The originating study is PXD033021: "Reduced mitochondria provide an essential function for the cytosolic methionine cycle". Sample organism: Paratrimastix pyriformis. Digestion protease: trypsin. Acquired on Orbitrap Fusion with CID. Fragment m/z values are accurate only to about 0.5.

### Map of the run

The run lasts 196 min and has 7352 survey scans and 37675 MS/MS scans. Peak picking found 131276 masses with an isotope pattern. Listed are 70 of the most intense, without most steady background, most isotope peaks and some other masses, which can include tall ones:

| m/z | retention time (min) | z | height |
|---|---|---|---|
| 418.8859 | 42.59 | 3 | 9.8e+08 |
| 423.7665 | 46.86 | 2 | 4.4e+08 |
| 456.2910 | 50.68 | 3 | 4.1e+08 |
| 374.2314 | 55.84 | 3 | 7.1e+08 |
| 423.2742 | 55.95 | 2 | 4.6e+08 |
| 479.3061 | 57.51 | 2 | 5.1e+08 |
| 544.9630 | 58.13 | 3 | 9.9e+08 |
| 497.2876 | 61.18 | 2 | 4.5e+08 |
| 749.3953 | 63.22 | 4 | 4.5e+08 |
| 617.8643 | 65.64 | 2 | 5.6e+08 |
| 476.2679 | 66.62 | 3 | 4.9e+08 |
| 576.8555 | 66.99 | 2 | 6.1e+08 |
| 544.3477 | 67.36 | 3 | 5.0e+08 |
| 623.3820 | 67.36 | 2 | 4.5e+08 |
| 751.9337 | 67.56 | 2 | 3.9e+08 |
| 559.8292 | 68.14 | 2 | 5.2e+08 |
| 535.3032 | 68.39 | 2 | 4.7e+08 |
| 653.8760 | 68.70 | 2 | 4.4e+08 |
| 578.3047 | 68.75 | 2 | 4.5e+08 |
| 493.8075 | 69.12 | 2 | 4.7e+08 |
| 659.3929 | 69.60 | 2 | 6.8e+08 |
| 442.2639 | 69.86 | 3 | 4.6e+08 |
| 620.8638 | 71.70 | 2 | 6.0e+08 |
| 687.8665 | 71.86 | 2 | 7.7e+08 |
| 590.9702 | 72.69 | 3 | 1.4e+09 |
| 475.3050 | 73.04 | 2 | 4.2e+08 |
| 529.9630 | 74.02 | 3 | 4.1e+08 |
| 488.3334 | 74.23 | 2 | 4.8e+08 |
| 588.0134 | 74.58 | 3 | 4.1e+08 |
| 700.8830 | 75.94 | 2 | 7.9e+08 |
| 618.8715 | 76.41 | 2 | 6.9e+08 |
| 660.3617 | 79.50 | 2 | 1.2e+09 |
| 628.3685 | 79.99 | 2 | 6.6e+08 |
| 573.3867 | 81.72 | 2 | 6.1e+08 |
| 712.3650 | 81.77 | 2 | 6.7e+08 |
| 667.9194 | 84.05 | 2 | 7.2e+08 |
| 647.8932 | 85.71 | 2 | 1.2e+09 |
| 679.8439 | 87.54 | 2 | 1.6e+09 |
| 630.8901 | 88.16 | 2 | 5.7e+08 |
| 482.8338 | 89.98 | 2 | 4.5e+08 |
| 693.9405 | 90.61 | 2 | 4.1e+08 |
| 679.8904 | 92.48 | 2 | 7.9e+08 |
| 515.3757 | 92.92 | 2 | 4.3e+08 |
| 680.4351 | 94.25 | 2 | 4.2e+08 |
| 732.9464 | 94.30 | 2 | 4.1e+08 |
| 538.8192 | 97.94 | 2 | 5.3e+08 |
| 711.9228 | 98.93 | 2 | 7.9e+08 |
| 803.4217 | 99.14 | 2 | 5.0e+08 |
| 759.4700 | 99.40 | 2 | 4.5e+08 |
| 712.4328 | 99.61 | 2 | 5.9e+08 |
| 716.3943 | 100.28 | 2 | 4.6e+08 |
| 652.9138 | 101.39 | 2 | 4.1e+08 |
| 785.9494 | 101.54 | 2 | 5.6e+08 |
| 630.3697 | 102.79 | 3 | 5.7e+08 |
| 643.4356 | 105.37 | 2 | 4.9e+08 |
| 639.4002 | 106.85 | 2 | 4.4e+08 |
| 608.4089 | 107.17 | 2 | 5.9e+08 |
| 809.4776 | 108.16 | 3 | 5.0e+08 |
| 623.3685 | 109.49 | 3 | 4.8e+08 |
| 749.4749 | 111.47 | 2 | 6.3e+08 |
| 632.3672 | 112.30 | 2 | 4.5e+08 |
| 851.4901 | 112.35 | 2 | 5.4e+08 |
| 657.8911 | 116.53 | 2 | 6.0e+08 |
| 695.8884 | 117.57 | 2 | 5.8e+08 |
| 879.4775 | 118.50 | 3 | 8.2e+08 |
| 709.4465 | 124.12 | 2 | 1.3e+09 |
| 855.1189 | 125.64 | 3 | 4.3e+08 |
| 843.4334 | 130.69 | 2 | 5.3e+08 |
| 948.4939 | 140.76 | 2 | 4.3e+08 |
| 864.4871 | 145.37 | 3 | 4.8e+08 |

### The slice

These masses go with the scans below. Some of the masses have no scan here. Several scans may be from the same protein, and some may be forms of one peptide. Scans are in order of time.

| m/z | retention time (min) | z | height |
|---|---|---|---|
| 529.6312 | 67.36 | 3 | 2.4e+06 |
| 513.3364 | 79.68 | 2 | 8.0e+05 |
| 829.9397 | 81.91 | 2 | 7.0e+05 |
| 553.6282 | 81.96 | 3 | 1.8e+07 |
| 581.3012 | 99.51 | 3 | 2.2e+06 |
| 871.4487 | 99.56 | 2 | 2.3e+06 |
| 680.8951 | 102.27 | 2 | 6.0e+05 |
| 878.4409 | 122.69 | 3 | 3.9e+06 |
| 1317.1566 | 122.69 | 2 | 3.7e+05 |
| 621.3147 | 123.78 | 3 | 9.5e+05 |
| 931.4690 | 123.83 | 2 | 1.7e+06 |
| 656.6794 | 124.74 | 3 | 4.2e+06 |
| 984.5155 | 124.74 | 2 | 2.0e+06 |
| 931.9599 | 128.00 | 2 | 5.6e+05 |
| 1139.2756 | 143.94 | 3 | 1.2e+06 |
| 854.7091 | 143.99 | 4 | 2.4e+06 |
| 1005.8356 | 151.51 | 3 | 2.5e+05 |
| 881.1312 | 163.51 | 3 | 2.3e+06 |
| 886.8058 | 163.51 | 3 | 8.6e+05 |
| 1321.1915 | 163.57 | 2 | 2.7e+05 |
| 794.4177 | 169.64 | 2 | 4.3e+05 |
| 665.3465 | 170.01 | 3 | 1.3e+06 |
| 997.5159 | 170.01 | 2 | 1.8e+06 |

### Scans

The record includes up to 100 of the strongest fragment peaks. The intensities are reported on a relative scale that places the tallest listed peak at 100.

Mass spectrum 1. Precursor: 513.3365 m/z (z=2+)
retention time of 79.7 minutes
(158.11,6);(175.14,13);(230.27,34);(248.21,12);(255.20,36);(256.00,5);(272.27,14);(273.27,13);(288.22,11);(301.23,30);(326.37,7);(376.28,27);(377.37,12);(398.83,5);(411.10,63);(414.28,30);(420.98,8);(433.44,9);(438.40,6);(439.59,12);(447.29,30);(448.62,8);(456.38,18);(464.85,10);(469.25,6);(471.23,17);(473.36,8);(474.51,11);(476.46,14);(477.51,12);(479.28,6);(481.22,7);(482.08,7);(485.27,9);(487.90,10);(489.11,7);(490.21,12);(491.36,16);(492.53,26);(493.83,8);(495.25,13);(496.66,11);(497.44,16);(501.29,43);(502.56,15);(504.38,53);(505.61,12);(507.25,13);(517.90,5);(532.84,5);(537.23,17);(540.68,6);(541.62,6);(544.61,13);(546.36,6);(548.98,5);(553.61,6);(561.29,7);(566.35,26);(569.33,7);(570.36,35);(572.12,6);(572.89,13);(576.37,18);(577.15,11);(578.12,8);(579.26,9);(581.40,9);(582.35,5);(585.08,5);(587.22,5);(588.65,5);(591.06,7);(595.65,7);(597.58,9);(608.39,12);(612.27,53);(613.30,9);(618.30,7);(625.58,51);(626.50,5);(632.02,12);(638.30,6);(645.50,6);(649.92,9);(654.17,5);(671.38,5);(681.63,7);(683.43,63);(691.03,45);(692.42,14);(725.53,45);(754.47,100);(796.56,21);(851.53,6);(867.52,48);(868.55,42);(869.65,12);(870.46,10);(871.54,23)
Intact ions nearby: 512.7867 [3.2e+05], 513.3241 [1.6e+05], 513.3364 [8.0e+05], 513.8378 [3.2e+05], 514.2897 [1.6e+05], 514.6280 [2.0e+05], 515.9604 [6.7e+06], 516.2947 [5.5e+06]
Sequence: (tmt)-AIGVLAPR, 99%
From: Uncharacterized protein (PAPYR_10142, A0ABQ8UCF4)
Fragment annotation: 175.14 is y1 +R | 272.27 is y2 +P | 456.38 is y4 +LA | 612.27 is y6 +GV | 725.53 is y7 +I | 301.23 is b1 +(tmt)-A | 414.28 is b2 +I | 471.23 is b3 +G | 570.36 is b4 +V | 683.43 is b5 +L | 754.47 is b6 +A | 851.53 is b7 +P | 158.11 is y1-NH3 | 504.38 is prec-H2O++ | 613.30 is y6 isotope

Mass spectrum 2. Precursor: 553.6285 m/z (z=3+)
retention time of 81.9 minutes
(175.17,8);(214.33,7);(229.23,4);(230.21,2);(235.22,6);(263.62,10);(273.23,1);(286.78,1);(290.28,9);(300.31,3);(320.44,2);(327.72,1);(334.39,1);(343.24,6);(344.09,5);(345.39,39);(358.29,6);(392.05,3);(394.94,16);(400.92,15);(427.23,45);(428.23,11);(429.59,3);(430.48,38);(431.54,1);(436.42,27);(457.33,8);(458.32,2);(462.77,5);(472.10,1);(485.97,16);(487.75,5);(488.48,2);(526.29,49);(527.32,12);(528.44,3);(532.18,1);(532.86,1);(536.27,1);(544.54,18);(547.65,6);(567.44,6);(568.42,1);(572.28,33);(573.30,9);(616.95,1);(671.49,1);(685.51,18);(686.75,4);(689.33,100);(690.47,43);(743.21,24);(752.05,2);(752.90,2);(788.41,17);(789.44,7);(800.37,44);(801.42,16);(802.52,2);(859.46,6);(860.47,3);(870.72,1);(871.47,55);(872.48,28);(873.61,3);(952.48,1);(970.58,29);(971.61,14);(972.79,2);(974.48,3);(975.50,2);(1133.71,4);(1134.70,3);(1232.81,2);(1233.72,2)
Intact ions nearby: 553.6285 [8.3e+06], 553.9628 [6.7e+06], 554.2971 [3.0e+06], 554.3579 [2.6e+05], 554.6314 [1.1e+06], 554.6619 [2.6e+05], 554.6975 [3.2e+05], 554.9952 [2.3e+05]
Sequence: (tmt)-QVDLDAVYVHDR, 99%
From: COP9 signalosome complex subunit 5 (PAPYR_10535, A0ABQ8U5U2)
Fragment annotation: 175.17 is y1 +R | 290.28 is y2 +D | 427.23 is y3 +H | 214.33 is y3++ | 526.29 is y4 +V | 689.33 is y5 +Y | 345.39 is y5++ | 788.41 is y6 +V | 394.94 is y6++ | 859.46 is y7 +A | 430.48 is y7++ | 974.48 is y8 +D | 487.75 is y8++ | 544.54 is y9++ +L | 358.29 is b1 +(tmt)-Q | 457.33 is b2 +V | 572.28 is b3 +D | 800.37 is b5 +LD | 400.92 is b5++ | 871.47 is b6 +A | 436.42 is b6++ | 970.58 is b7 +V | 485.97 is b7++ | 1133.71 is b8 +Y | 567.44 is b8++ | 743.21 is b11++ +VHD | 263.62 is y4++ or y6+++ | 685.51 is b10++ or b4 | 547.65 is prec-H2O+++ | 428.23 is y3 isotope | 458.32 is b2 isotope | 527.32 is y4 isotope | 573.30 is b3 isotope | 690.47 is y5 isotope | 789.44 is y6 isotope | 801.42 is b5 isotope | 860.47 is y7 isotope | 872.48 is b6 isotope | 971.61 is b7 isotope | 975.50 is y8 isotope | 1134.70 is b8 isotope

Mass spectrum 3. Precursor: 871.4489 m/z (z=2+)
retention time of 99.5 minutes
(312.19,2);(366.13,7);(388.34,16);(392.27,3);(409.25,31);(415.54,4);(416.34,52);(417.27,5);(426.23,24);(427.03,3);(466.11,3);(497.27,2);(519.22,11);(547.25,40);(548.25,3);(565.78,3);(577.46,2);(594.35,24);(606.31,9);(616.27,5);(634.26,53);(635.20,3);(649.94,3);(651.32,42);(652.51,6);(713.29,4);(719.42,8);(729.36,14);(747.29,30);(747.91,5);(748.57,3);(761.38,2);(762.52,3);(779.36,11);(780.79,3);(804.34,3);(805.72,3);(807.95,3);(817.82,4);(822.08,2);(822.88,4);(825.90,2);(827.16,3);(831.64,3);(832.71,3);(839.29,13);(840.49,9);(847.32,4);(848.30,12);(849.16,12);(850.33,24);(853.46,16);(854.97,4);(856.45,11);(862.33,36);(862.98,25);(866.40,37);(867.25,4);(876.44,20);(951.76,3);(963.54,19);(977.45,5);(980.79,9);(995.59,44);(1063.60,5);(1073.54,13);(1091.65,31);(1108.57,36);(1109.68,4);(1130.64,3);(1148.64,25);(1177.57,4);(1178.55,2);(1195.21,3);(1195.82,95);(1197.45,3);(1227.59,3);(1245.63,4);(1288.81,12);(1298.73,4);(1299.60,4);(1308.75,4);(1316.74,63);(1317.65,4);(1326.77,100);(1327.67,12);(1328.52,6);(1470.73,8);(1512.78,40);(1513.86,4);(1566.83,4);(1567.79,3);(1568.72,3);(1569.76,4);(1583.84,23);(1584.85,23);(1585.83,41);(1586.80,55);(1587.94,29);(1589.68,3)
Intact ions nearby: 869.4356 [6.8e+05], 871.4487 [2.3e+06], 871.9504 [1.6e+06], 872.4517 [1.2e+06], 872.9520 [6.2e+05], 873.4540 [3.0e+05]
Sequence: (tmt)-WMSLESQGPAPGPR, 99%
From: Serine/threonine-protein phosphatase (PAPYR_7373, A0ABQ8UFR1)
Fragment annotation: 426.23 is y4 | 497.27 is y5 +A | 594.35 is y6 +P | 651.32 is y7 +G | 779.36 is y8 +Q | 866.40 is y9 +S | 995.59 is y10 +E | 1108.57 is y11 +L | 1195.82 is y12 +S | 1326.77 is y13 +M | 416.34 is b1 +(tmt)-W | 547.25 is b2 +M | 634.26 is b3 +S | 747.29 is b4 +L | 876.44 is b5 +E | 963.54 is b6 +S | 1091.65 is b7 +Q | 1148.64 is b8 +G | 1245.63 is b9 +P | 1316.74 is b10 +A | 1470.73 is b12 +PG | 312.19 is y3-NH3 | 409.25 is y4-NH3 | 761.38 is y8-H2O | 977.45 is y10-H2O | 1177.57 is y12-H2O | 1308.75 is y13-H2O | 616.27 is b3-H2O | 729.36 is b4-H2O | 1073.54 is b7-H2O | 1130.64 is b8-H2O | 1227.59 is b9-H2O | 1298.73 is b10-H2O | 388.34 is a1 | 519.22 is a2 | 606.31 is a3 | 719.42 is a4 | 1063.60 is a7 | 848.30 is a5 or y9-H2O | 862.33 is prec-H2O++ | 417.27 is b1 isotope | 548.25 is b2 isotope | 635.20 is b3 isotope | 652.51 is y7 isotope | 867.25 is y9 isotope | 1109.68 is y11 isotope | 1317.65 is b10 isotope | 1327.67 is y13 isotope

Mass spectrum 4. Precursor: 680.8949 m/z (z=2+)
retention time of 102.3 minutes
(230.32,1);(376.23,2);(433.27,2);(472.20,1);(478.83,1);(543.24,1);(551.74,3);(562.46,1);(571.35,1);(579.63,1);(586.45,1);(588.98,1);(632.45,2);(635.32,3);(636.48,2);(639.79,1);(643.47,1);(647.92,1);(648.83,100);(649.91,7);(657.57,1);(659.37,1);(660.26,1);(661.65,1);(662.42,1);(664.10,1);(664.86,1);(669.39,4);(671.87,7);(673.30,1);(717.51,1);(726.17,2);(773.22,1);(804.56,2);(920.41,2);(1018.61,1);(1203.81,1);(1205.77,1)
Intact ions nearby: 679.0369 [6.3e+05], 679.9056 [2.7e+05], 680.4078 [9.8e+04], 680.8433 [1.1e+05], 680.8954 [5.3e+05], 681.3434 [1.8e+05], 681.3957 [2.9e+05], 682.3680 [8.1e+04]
Sequence: (tmt)-LEVM(ox)GILQGR, 90%
From: COP9 signalosome complex subunit 5 (PAPYR_10535, A0ABQ8U5U2)
Fragment annotation: 671.87 is prec-H2O++

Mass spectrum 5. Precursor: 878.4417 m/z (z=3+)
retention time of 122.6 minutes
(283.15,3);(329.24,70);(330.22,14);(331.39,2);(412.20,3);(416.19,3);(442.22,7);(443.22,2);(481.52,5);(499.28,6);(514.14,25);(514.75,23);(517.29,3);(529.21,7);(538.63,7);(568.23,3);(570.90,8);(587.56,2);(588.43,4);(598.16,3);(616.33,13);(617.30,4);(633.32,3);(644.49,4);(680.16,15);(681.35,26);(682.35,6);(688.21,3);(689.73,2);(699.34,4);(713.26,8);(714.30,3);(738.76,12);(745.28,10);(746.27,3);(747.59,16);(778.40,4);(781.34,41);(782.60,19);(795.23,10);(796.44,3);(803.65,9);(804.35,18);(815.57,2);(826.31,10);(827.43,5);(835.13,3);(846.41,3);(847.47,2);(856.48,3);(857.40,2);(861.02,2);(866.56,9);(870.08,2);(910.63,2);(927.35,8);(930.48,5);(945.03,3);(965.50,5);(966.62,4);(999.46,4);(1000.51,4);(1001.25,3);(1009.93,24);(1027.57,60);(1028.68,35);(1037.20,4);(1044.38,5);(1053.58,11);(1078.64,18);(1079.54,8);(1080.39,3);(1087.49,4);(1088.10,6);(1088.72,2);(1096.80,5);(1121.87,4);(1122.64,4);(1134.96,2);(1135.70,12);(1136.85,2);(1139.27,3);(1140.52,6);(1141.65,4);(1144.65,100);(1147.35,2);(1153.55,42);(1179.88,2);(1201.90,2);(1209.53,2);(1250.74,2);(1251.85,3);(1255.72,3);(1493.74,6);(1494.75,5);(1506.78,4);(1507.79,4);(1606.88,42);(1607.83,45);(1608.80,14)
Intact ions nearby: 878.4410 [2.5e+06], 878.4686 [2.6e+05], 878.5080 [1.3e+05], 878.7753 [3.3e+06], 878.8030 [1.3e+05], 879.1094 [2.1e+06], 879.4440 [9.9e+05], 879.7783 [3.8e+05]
Sequence: (tmt)-TWYTPSLGDQDLPGQESSLPGR, 99%
From: Serine/threonine-protein phosphatase (PAPYR_7373, A0ABQ8UFR1)
Fragment annotation: 329.24 is y3 +PGR | 442.22 is y4 +L | 529.21 is y5 +S | 616.33 is y6 +S | 745.28 is y7 +E | 930.48 is y9 +GQ | 1027.57 is y10 +P | 514.75 is y10++ | 1140.52 is y11 +L | 570.90 is y11++ | 1255.72 is y12 +D | 778.40 is y15++ +GDQ | 835.13 is y16++ +L | 927.35 is y18++ +PS | 517.29 is b2 +(tmt)-TW | 680.16 is b3 +Y | 781.34 is b4 +T | 965.50 is b6 +PS | 1078.64 is b7 +L | 1135.70 is b8 +G | 1250.74 is b9 +D | 1493.74 is b11 +QD | 747.59 is b11++ | 1606.88 is b12 +L | 804.35 is b12++ | 945.03 is b15++ +PGQ | 1009.93 is b16++ +E | 1153.55 is b19++ +SSL | 856.48 is y8-NH3 | 499.28 is b2-H2O | 795.23 is b12-H2O++ | 826.31 is y16-H2O++ or y16-NH3++ | 443.22 is y4 isotope | 617.30 is y6 isotope | 746.27 is y7 isotope | 857.40 is y8-NH3 isotope | 1028.68 is y10 isotope | 1079.54 is b7 isotope | 1136.85 is b8 isotope | 1141.65 is y11 isotope | 1494.75 is b11 isotope | 1607.83 is b12 isotope

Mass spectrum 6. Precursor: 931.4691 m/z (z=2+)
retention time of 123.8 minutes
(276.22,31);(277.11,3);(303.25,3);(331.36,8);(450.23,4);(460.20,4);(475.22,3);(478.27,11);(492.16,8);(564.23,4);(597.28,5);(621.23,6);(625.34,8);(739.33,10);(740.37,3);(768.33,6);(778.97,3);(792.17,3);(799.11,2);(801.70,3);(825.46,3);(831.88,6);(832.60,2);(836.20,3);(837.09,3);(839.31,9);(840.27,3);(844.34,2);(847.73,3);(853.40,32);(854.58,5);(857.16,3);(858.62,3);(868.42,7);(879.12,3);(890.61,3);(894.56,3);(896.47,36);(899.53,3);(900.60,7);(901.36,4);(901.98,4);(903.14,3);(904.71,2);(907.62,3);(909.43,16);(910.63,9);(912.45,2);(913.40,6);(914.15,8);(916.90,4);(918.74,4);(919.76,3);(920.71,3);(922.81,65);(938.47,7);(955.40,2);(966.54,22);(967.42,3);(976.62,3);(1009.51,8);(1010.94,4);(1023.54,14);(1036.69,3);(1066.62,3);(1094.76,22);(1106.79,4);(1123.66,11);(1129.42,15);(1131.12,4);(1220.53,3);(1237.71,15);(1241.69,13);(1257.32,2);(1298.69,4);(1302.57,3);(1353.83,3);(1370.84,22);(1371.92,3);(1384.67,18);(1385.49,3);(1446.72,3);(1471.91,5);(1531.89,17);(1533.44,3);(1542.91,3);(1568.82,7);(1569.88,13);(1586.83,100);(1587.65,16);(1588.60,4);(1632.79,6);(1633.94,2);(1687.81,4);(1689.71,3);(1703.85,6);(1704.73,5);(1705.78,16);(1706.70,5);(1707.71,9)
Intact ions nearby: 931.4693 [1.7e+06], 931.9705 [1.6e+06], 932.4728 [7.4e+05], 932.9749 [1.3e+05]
Sequence: (tmt)-TFFNNIGAFETDTR, 99%
From: Serine/threonine-protein phosphatase (PAPYR_7373, A0ABQ8UFR1)
Fragment annotation: 276.22 is y2 +TR | 492.16 is y4 +TD | 621.23 is y5 +E | 768.33 is y6 +F | 839.31 is y7 +A | 896.47 is y8 +G | 1009.51 is y9 +I | 1123.66 is y10 +N | 1237.71 is y11 +N | 1384.67 is y12 +F | 1531.89 is y13 +F | 331.36 is b1 +(tmt)-T | 478.27 is b2 +F | 625.34 is b3 +F | 739.33 is b4 +N | 853.40 is b5 +N | 966.54 is b6 +I | 1023.54 is b7 +G | 1094.76 is b8 +A | 1241.69 is b9 +F | 1370.84 is b10 +E | 1471.91 is b11 +T | 1586.83 is b12 +D | 1687.81 is b13 +T | 475.22 is y4-NH3 | 1220.53 is y11-NH3 | 460.20 is b2-H2O | 1353.83 is b10-NH3 | 1568.82 is b12-H2O | 1569.88 is b12-NH3 | 303.25 is a1 | 450.23 is a2 | 597.28 is a3 | 825.46 is a5 | 922.81 is prec-H2O++ | 740.37 is b4 isotope | 840.27 is y7 isotope | 854.58 is b5 isotope | 967.42 is b6 isotope | 1371.92 is b10 isotope | 1385.49 is y12 isotope | 1587.65 is b12 isotope

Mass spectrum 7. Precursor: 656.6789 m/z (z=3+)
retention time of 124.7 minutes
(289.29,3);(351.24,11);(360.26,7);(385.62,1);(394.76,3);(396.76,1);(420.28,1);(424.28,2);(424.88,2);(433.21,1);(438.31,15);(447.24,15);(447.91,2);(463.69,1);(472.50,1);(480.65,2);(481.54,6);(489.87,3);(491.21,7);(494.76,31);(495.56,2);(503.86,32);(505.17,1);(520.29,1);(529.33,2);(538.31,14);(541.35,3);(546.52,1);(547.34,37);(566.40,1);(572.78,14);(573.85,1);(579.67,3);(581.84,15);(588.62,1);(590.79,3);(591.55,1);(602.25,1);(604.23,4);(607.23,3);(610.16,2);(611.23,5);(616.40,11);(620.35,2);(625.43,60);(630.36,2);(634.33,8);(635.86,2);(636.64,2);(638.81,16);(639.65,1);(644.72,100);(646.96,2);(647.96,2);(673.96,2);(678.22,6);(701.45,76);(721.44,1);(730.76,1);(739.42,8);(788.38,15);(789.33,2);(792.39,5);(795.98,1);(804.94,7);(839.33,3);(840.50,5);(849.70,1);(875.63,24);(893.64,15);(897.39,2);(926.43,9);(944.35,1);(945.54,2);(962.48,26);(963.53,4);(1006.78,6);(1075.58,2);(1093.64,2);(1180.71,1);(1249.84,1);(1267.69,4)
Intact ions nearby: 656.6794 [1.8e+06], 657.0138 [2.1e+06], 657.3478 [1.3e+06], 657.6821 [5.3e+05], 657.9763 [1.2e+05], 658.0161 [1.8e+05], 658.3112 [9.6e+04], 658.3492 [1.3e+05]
Sequence: (tmt)-YWVNTLSSSPLMANR, 99%
From: COP9 signalosome complex subunit 5 (PAPYR_10535, A0ABQ8U5U2)
Fragment annotation: 289.29 is y2 +NR | 360.26 is y3 +A | 491.21 is y4 +M | 604.23 is y5 +L | 701.45 is y6 +P | 351.24 is y6++ | 394.76 is y7++ +S | 438.31 is y8++ +S | 962.48 is y9 +S | 792.39 is b4 | 893.64 is b5 +T | 447.24 is b5++ | 1006.78 is b6 +L | 503.86 is b6++ | 547.34 is b7++ +S | 590.79 is b8++ +S | 1267.69 is b9 +S | 634.33 is b9++ | 739.42 is b11++ +PL | 804.94 is b12++ +M | 840.50 is b13++ +A | 581.84 is b8-H2O++ | 625.43 is b9-H2O++ | 538.31 is y10++ or b7-H2O++ | 788.38 is y7 or y14++ | 875.63 is y8 or b5-H2O | 963.53 is y9 isotope

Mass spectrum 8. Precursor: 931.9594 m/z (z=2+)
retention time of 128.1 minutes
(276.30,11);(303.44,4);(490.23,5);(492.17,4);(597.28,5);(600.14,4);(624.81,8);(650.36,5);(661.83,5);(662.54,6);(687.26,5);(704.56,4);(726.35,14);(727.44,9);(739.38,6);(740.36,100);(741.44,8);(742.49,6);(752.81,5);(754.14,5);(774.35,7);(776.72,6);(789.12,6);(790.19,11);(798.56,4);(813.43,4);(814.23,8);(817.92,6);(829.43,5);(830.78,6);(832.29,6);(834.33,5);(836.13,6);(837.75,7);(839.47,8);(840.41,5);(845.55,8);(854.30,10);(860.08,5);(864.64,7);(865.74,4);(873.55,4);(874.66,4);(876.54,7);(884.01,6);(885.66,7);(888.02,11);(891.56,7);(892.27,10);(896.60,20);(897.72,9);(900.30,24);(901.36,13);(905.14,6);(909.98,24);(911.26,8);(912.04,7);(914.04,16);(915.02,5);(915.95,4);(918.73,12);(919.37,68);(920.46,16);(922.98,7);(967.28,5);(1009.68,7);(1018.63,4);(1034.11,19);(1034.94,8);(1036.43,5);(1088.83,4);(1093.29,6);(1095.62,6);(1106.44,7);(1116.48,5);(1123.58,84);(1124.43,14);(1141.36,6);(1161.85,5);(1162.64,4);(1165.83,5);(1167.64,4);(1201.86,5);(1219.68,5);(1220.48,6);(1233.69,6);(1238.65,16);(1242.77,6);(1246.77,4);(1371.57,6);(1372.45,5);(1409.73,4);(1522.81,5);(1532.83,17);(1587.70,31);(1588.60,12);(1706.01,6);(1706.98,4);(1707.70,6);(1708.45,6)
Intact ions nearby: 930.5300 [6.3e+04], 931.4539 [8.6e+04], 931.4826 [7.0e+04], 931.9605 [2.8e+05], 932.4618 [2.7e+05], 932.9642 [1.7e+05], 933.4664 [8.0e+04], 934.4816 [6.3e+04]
Compared with scan 6, this peptide measures about 0.98 Da heavier. Recurring here: scan 6's y2, y4, y7, y8, y9 and y10.
Sequence: (tmt)-TFFN(deam)NIGAFETDTR, 95%
From: Serine/threonine-protein phosphatase (PAPYR_7373, A0ABQ8UFR1)
Fragment annotation: 276.30 is y2 +TR | 492.17 is y4 +TD | 839.47 is y7 +AFE | 896.60 is y8 +G | 1009.68 is y9 +I | 1123.58 is y10 +N | 1238.65 is y11 +N(deam) | 1532.83 is y13 +FF | 740.36 is b4 | 854.30 is b5 +N | 1095.62 is b8 +IGA | 1242.77 is b9 +F | 1587.70 is b12 +ETD | 597.28 is a3 | 741.44 is b4 isotope | 840.41 is y7 isotope | 897.72 is y8 isotope | 1124.43 is y10 isotope | 1588.60 is b12 isotope

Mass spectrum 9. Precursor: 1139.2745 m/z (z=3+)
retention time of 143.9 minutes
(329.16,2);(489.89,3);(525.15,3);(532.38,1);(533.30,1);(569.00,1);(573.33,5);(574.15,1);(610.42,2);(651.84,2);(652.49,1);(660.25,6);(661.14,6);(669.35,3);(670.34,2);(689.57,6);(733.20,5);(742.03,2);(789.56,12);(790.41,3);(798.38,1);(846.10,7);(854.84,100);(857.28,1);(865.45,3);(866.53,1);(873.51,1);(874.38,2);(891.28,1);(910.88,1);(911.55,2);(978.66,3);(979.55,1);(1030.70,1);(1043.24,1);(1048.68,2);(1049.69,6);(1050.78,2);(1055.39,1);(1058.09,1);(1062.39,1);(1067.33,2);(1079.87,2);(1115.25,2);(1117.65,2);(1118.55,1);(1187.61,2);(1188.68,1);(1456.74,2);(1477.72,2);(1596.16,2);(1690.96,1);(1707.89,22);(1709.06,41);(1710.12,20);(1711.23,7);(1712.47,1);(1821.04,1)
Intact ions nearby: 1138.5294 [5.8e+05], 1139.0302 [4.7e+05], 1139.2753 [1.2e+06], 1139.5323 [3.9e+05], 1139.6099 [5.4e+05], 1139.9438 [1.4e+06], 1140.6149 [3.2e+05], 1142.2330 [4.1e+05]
Sequence: (tmt)-VPTAAPVLASTTGSLLPPGPTAPTDTISPEDGR, 90%
From: Serine/threonine-protein phosphatase (PAPYR_7373, A0ABQ8UFR1)
Fragment annotation: 573.33 is y5 | 660.25 is y6 +S | 1187.61 is y11 | 1707.89 is y17 | 669.35 is b5 | 865.45 is b7 +PV | 978.66 is b8 +L | 489.89 is b8++ | 1049.69 is b9 +A | 742.03 is b14++ | 1709.06 is b16 +LL | 1115.25 is b22++ | 789.56 is b15-H2O++ | 854.84 is y17++ or b16++ | 574.15 is y5 isotope | 670.34 is b5 isotope | 866.53 is b7 isotope | 979.55 is b8 isotope | 1050.78 is b9 isotope | 1188.68 is y11 isotope | 1710.12 is b16 isotope

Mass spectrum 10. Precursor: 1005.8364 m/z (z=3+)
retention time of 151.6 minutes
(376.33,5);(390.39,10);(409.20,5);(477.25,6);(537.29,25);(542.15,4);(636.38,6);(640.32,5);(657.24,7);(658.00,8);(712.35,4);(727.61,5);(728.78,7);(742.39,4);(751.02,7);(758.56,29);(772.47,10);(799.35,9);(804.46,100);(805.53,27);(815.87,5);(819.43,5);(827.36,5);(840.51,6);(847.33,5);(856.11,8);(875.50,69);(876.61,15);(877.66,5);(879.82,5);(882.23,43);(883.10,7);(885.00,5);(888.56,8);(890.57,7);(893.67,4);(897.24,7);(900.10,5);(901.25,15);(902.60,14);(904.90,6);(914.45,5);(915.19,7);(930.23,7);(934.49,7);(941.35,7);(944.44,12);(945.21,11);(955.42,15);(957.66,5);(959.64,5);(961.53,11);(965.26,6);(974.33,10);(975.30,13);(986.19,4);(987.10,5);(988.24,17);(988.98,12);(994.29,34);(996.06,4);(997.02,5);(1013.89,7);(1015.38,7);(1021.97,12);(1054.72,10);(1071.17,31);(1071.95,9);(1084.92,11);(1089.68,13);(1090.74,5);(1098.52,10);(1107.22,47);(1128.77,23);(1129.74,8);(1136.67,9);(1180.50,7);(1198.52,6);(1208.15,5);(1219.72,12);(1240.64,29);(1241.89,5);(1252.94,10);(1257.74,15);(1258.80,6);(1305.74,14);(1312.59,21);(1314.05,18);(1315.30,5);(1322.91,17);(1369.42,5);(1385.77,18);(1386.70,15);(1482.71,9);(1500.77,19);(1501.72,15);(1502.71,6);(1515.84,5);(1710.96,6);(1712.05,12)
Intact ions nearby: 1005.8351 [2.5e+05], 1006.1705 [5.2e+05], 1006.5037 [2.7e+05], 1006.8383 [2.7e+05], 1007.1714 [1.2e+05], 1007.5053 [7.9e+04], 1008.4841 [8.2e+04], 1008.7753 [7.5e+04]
Sequence: (tmt)-VAWADENLEQDPLSEDVAPAVFGASR, 99%
From: Uncharacterized protein (PAPYR_3081, A0ABQ8UNS4)
Fragment annotation: 390.39 is y4 | 537.29 is y5 +F | 636.38 is y6 +V | 804.46 is y8 +PA | 875.50 is y9 +A | 1089.68 is y11 +DV | 1305.74 is y13 +SE | 1515.84 is y15 +PL | 758.56 is y15++ | 815.87 is y16++ +D | 944.44 is y18++ +EQ | 772.47 is b5 | 1128.77 is b8 +ENL | 1257.74 is b9 +E | 1385.77 is b10 +Q | 1500.77 is b11 +D | 1710.96 is b13 +PL | 856.11 is b13++ | 1021.97 is b16++ +SED | 1071.17 is b17++ +V | 1314.05 is b22++ | 957.66 is y10-NH3 | 1482.71 is b11-H2O | 890.57 is b14-H2O++ | 805.53 is y8 isotope | 876.61 is y9 isotope | 1090.74 is y11 isotope | 1129.74 is b8 isotope | 1258.80 is b9 isotope | 1386.70 is b10 isotope | 1501.72 is b11 isotope

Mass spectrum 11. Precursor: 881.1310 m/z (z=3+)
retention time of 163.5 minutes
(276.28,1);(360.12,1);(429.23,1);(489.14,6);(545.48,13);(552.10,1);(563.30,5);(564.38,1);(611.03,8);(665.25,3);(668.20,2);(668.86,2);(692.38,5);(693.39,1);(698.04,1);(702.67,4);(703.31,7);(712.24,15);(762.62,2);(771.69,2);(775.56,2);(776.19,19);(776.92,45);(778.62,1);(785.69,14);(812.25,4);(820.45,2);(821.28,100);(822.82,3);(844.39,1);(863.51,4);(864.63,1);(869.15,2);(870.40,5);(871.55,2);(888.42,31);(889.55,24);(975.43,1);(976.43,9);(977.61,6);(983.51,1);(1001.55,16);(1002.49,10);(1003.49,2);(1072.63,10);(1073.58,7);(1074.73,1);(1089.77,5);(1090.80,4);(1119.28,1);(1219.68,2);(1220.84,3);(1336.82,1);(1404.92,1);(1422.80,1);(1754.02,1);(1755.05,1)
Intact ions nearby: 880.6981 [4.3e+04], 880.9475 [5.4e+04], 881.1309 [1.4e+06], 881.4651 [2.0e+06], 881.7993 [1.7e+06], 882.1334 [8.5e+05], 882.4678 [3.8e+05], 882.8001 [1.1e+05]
Sequence: (tmt)-VTANTFIIMDSFALPVEGTETR, 99%
From: COP9 signalosome complex subunit 5 (PAPYR_10535, A0ABQ8U5U2)
Fragment annotation: 563.30 is y5 | 692.38 is y6 +E | 888.42 is y8 +PV | 1001.55 is y9 +L | 1072.63 is y10 +A | 1219.68 is y11 +F | 776.92 is y14++ +MDS | 863.51 is b6 | 976.43 is b7 +I | 1089.77 is b8 +I | 545.48 is b8++ | 1220.84 is b9 +M | 1422.80 is b11 +DS | 712.24 is b11++ | 785.69 is b12++ +F | 821.28 is b13++ +A | 1754.02 is b14 +L | 870.40 is y8-H2O | 564.38 is y5 isotope | 693.39 is y6 isotope | 864.63 is b6 isotope | 871.55 is y8-H2O isotope | 977.61 is b7 isotope | 1002.49 is y9 isotope | 1073.58 is y10 isotope | 1090.80 is b8 isotope | 1755.05 is b14 isotope

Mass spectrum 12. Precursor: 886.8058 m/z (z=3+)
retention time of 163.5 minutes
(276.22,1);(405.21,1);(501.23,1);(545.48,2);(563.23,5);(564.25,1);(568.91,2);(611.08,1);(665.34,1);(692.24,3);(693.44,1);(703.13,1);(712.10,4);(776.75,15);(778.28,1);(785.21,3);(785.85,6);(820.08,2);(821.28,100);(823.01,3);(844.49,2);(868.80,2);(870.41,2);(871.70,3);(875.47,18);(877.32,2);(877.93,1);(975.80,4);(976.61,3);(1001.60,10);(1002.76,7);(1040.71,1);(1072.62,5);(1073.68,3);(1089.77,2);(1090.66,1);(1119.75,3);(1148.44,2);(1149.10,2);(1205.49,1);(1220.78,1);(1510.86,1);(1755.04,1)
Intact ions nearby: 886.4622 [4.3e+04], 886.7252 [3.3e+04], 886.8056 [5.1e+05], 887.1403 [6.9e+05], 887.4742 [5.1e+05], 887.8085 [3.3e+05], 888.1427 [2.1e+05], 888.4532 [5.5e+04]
Sequence: (tmt)-VTANTFIIM(ox)DSFALPVEGTETR at M+1, 85%
From: COP9 signalosome complex subunit 5 (PAPYR_10535, A0ABQ8U5U2)
Fragment annotation: 276.22 is y2 +TR | 405.21 is y3 +E | 563.23 is y5 +GT | 692.24 is y6 +E | 1001.60 is y9 +LPV | 976.61 is b7 | 870.41 is y8-H2O | 776.75 is y14-NH3++ | 564.25 is y5 isotope | 1002.76 is y9 isotope

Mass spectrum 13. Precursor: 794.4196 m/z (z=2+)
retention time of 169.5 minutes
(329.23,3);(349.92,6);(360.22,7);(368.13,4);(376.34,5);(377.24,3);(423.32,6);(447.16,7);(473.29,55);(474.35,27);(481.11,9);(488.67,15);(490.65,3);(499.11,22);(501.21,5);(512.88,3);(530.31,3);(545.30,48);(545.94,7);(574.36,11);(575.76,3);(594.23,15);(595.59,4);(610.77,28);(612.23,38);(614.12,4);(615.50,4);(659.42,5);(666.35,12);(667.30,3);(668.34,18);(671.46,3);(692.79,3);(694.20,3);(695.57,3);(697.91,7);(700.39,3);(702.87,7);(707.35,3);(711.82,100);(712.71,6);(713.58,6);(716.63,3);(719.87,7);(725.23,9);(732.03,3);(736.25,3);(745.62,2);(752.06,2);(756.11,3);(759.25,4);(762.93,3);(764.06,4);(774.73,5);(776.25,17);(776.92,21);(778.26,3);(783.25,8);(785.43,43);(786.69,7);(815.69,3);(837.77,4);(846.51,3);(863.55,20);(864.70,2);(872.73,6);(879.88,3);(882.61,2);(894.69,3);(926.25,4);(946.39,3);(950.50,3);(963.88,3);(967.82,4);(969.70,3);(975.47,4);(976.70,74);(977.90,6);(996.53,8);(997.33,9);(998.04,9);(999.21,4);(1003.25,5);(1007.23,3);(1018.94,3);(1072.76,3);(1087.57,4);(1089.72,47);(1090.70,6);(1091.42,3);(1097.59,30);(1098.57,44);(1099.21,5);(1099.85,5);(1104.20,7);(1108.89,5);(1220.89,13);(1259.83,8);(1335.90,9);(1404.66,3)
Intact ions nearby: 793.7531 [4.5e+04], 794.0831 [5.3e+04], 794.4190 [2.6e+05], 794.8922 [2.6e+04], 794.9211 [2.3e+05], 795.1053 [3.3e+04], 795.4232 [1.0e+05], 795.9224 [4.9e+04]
Against scan 11, the neutral mass is about 1053.55 Da lighter. The peaks in common include that scan's b6, b7, b8 and b9.
Sequence: (tmt)-VTANTFIIMDSF, 99%
From: COP9 signalosome complex subunit 5 (PAPYR_10535, A0ABQ8U5U2)
Fragment annotation: 368.13 is y3 +DSF | 499.11 is y4 +M | 612.23 is y5 +I | 725.23 is y6 +I | 1087.57 is y9 +NTF | 1259.83 is y11 +TA | 329.23 is b1 +(tmt)-V | 615.50 is b4 +TAN | 863.55 is b6 +TF | 976.70 is b7 +I | 1089.72 is b8 +I | 1220.89 is b9 +M | 1335.90 is b10 +D | 481.11 is y4-H2O | 594.23 is y5-H2O | 707.35 is y6-H2O | 846.51 is b6-NH3 | 1072.76 is b8-NH3 | 473.29 is a3 | 785.43 is prec-H2O++ | 864.70 is b6 isotope | 977.90 is b7 isotope | 1090.70 is b8 isotope

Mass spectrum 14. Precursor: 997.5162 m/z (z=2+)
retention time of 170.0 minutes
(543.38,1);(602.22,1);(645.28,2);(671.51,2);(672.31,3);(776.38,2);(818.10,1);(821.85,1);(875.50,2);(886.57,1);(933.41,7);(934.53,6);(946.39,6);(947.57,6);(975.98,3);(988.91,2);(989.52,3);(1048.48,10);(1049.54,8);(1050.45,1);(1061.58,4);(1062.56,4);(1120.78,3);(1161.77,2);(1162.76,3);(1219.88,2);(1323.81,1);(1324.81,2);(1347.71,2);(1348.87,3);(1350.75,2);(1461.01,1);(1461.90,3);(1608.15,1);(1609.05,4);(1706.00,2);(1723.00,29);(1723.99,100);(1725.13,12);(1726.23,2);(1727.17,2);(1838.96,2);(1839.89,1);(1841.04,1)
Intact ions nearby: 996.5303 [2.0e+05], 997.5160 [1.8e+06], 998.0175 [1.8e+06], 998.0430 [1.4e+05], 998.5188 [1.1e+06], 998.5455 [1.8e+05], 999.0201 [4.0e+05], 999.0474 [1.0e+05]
Sequence: (tmt)-GPTSVFDDLWLFDPR, 99%
From: Serine/threonine-protein phosphatase (PAPYR_7373, A0ABQ8UFR1)
Fragment annotation: 946.39 is y7 | 1061.58 is y8 +D | 671.51 is b5 | 933.41 is b7 +FD | 1048.48 is b8 +D | 1161.77 is b9 +L | 1347.71 is b10 +W | 1723.00 is b13 +LFD | 1049.54 is b8 isotope

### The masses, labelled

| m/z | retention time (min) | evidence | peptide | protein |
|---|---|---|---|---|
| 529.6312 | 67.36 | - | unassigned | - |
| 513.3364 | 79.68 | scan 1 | (tmt)-AIGVLAPR | Uncharacterized protein (A0ABQ8UCF4) |
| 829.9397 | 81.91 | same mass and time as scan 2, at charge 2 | (tmt)-QVDLDAVYVHDR | COP9 signalosome complex subunit 5 (A0ABQ8U5U2) |
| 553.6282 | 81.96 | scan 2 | (tmt)-QVDLDAVYVHDR | COP9 signalosome complex subunit 5 (A0ABQ8U5U2) |
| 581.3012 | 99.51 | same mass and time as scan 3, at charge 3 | (tmt)-WMSLESQGPAPGPR | Serine/threonine-protein phosphatase (A0ABQ8UFR1) |
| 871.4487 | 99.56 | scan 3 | (tmt)-WMSLESQGPAPGPR | Serine/threonine-protein phosphatase (A0ABQ8UFR1) |
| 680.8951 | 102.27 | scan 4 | (tmt)-LEVM(ox)GILQGR | COP9 signalosome complex subunit 5 (A0ABQ8U5U2) |
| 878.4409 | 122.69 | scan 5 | (tmt)-TWYTPSLGDQDLPGQESSLPGR | Serine/threonine-protein phosphatase (A0ABQ8UFR1) |
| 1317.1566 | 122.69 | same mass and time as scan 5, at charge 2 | (tmt)-TWYTPSLGDQDLPGQESSLPGR | Serine/threonine-protein phosphatase (A0ABQ8UFR1) |
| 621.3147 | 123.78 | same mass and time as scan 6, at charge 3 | (tmt)-TFFNNIGAFETDTR | Serine/threonine-protein phosphatase (A0ABQ8UFR1) |
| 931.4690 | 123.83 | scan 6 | (tmt)-TFFNNIGAFETDTR | Serine/threonine-protein phosphatase (A0ABQ8UFR1) |
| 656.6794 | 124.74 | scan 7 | (tmt)-YWVNTLSSSPLMANR | COP9 signalosome complex subunit 5 (A0ABQ8U5U2) |
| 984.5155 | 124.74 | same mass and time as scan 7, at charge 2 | (tmt)-YWVNTLSSSPLMANR | COP9 signalosome complex subunit 5 (A0ABQ8U5U2) |
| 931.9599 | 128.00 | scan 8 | (tmt)-TFFN(deam)NIGAFETDTR | Serine/threonine-protein phosphatase (A0ABQ8UFR1) |
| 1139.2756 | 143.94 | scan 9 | (tmt)-VPTAAPVLASTTGSLLPPGPTAPTDTISPEDGR | Serine/threonine-protein phosphatase (A0ABQ8UFR1) |
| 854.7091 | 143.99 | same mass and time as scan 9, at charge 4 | (tmt)-VPTAAPVLASTTGSLLPPGPTAPTDTISPEDGR | Serine/threonine-protein phosphatase (A0ABQ8UFR1) |
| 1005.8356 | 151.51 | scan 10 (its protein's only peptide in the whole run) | (tmt)-VAWADENLEQDPLSEDVAPAVFGASR | Uncharacterized protein (A0ABQ8UNS4) (rests on one peptide) |
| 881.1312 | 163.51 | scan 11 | (tmt)-VTANTFIIMDSFALPVEGTETR | COP9 signalosome complex subunit 5 (A0ABQ8U5U2) |
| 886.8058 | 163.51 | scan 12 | (tmt)-VTANTFIIM(ox)DSFALPVEGTETR at M+1 | COP9 signalosome complex subunit 5 (A0ABQ8U5U2) |
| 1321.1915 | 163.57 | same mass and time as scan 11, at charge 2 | (tmt)-VTANTFIIMDSFALPVEGTETR | COP9 signalosome complex subunit 5 (A0ABQ8U5U2) |
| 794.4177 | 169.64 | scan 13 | (tmt)-VTANTFIIMDSF | COP9 signalosome complex subunit 5 (A0ABQ8U5U2) |
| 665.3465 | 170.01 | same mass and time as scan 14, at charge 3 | (tmt)-GPTSVFDDLWLFDPR | Serine/threonine-protein phosphatase (A0ABQ8UFR1) |
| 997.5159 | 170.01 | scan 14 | (tmt)-GPTSVFDDLWLFDPR | Serine/threonine-protein phosphatase (A0ABQ8UFR1) |

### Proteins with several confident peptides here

- Scans 2, 4, 7, 11, 12 and 13: 5 peptides of COP9 signalosome complex subunit 5 (PAPYR_10535, A0ABQ8U5U2). These scans cover residues 7-18, 60-91 and 228-242 of its 306 residues.
- Scans 3, 5, 6, 8, 9 and 14: 5 peptides of Serine/threonine-protein phosphatase (PAPYR_7373, A0ABQ8UFR1). These scans cover residues 52-87, 219-233, 237-250 and 453-485 of its 844 residues.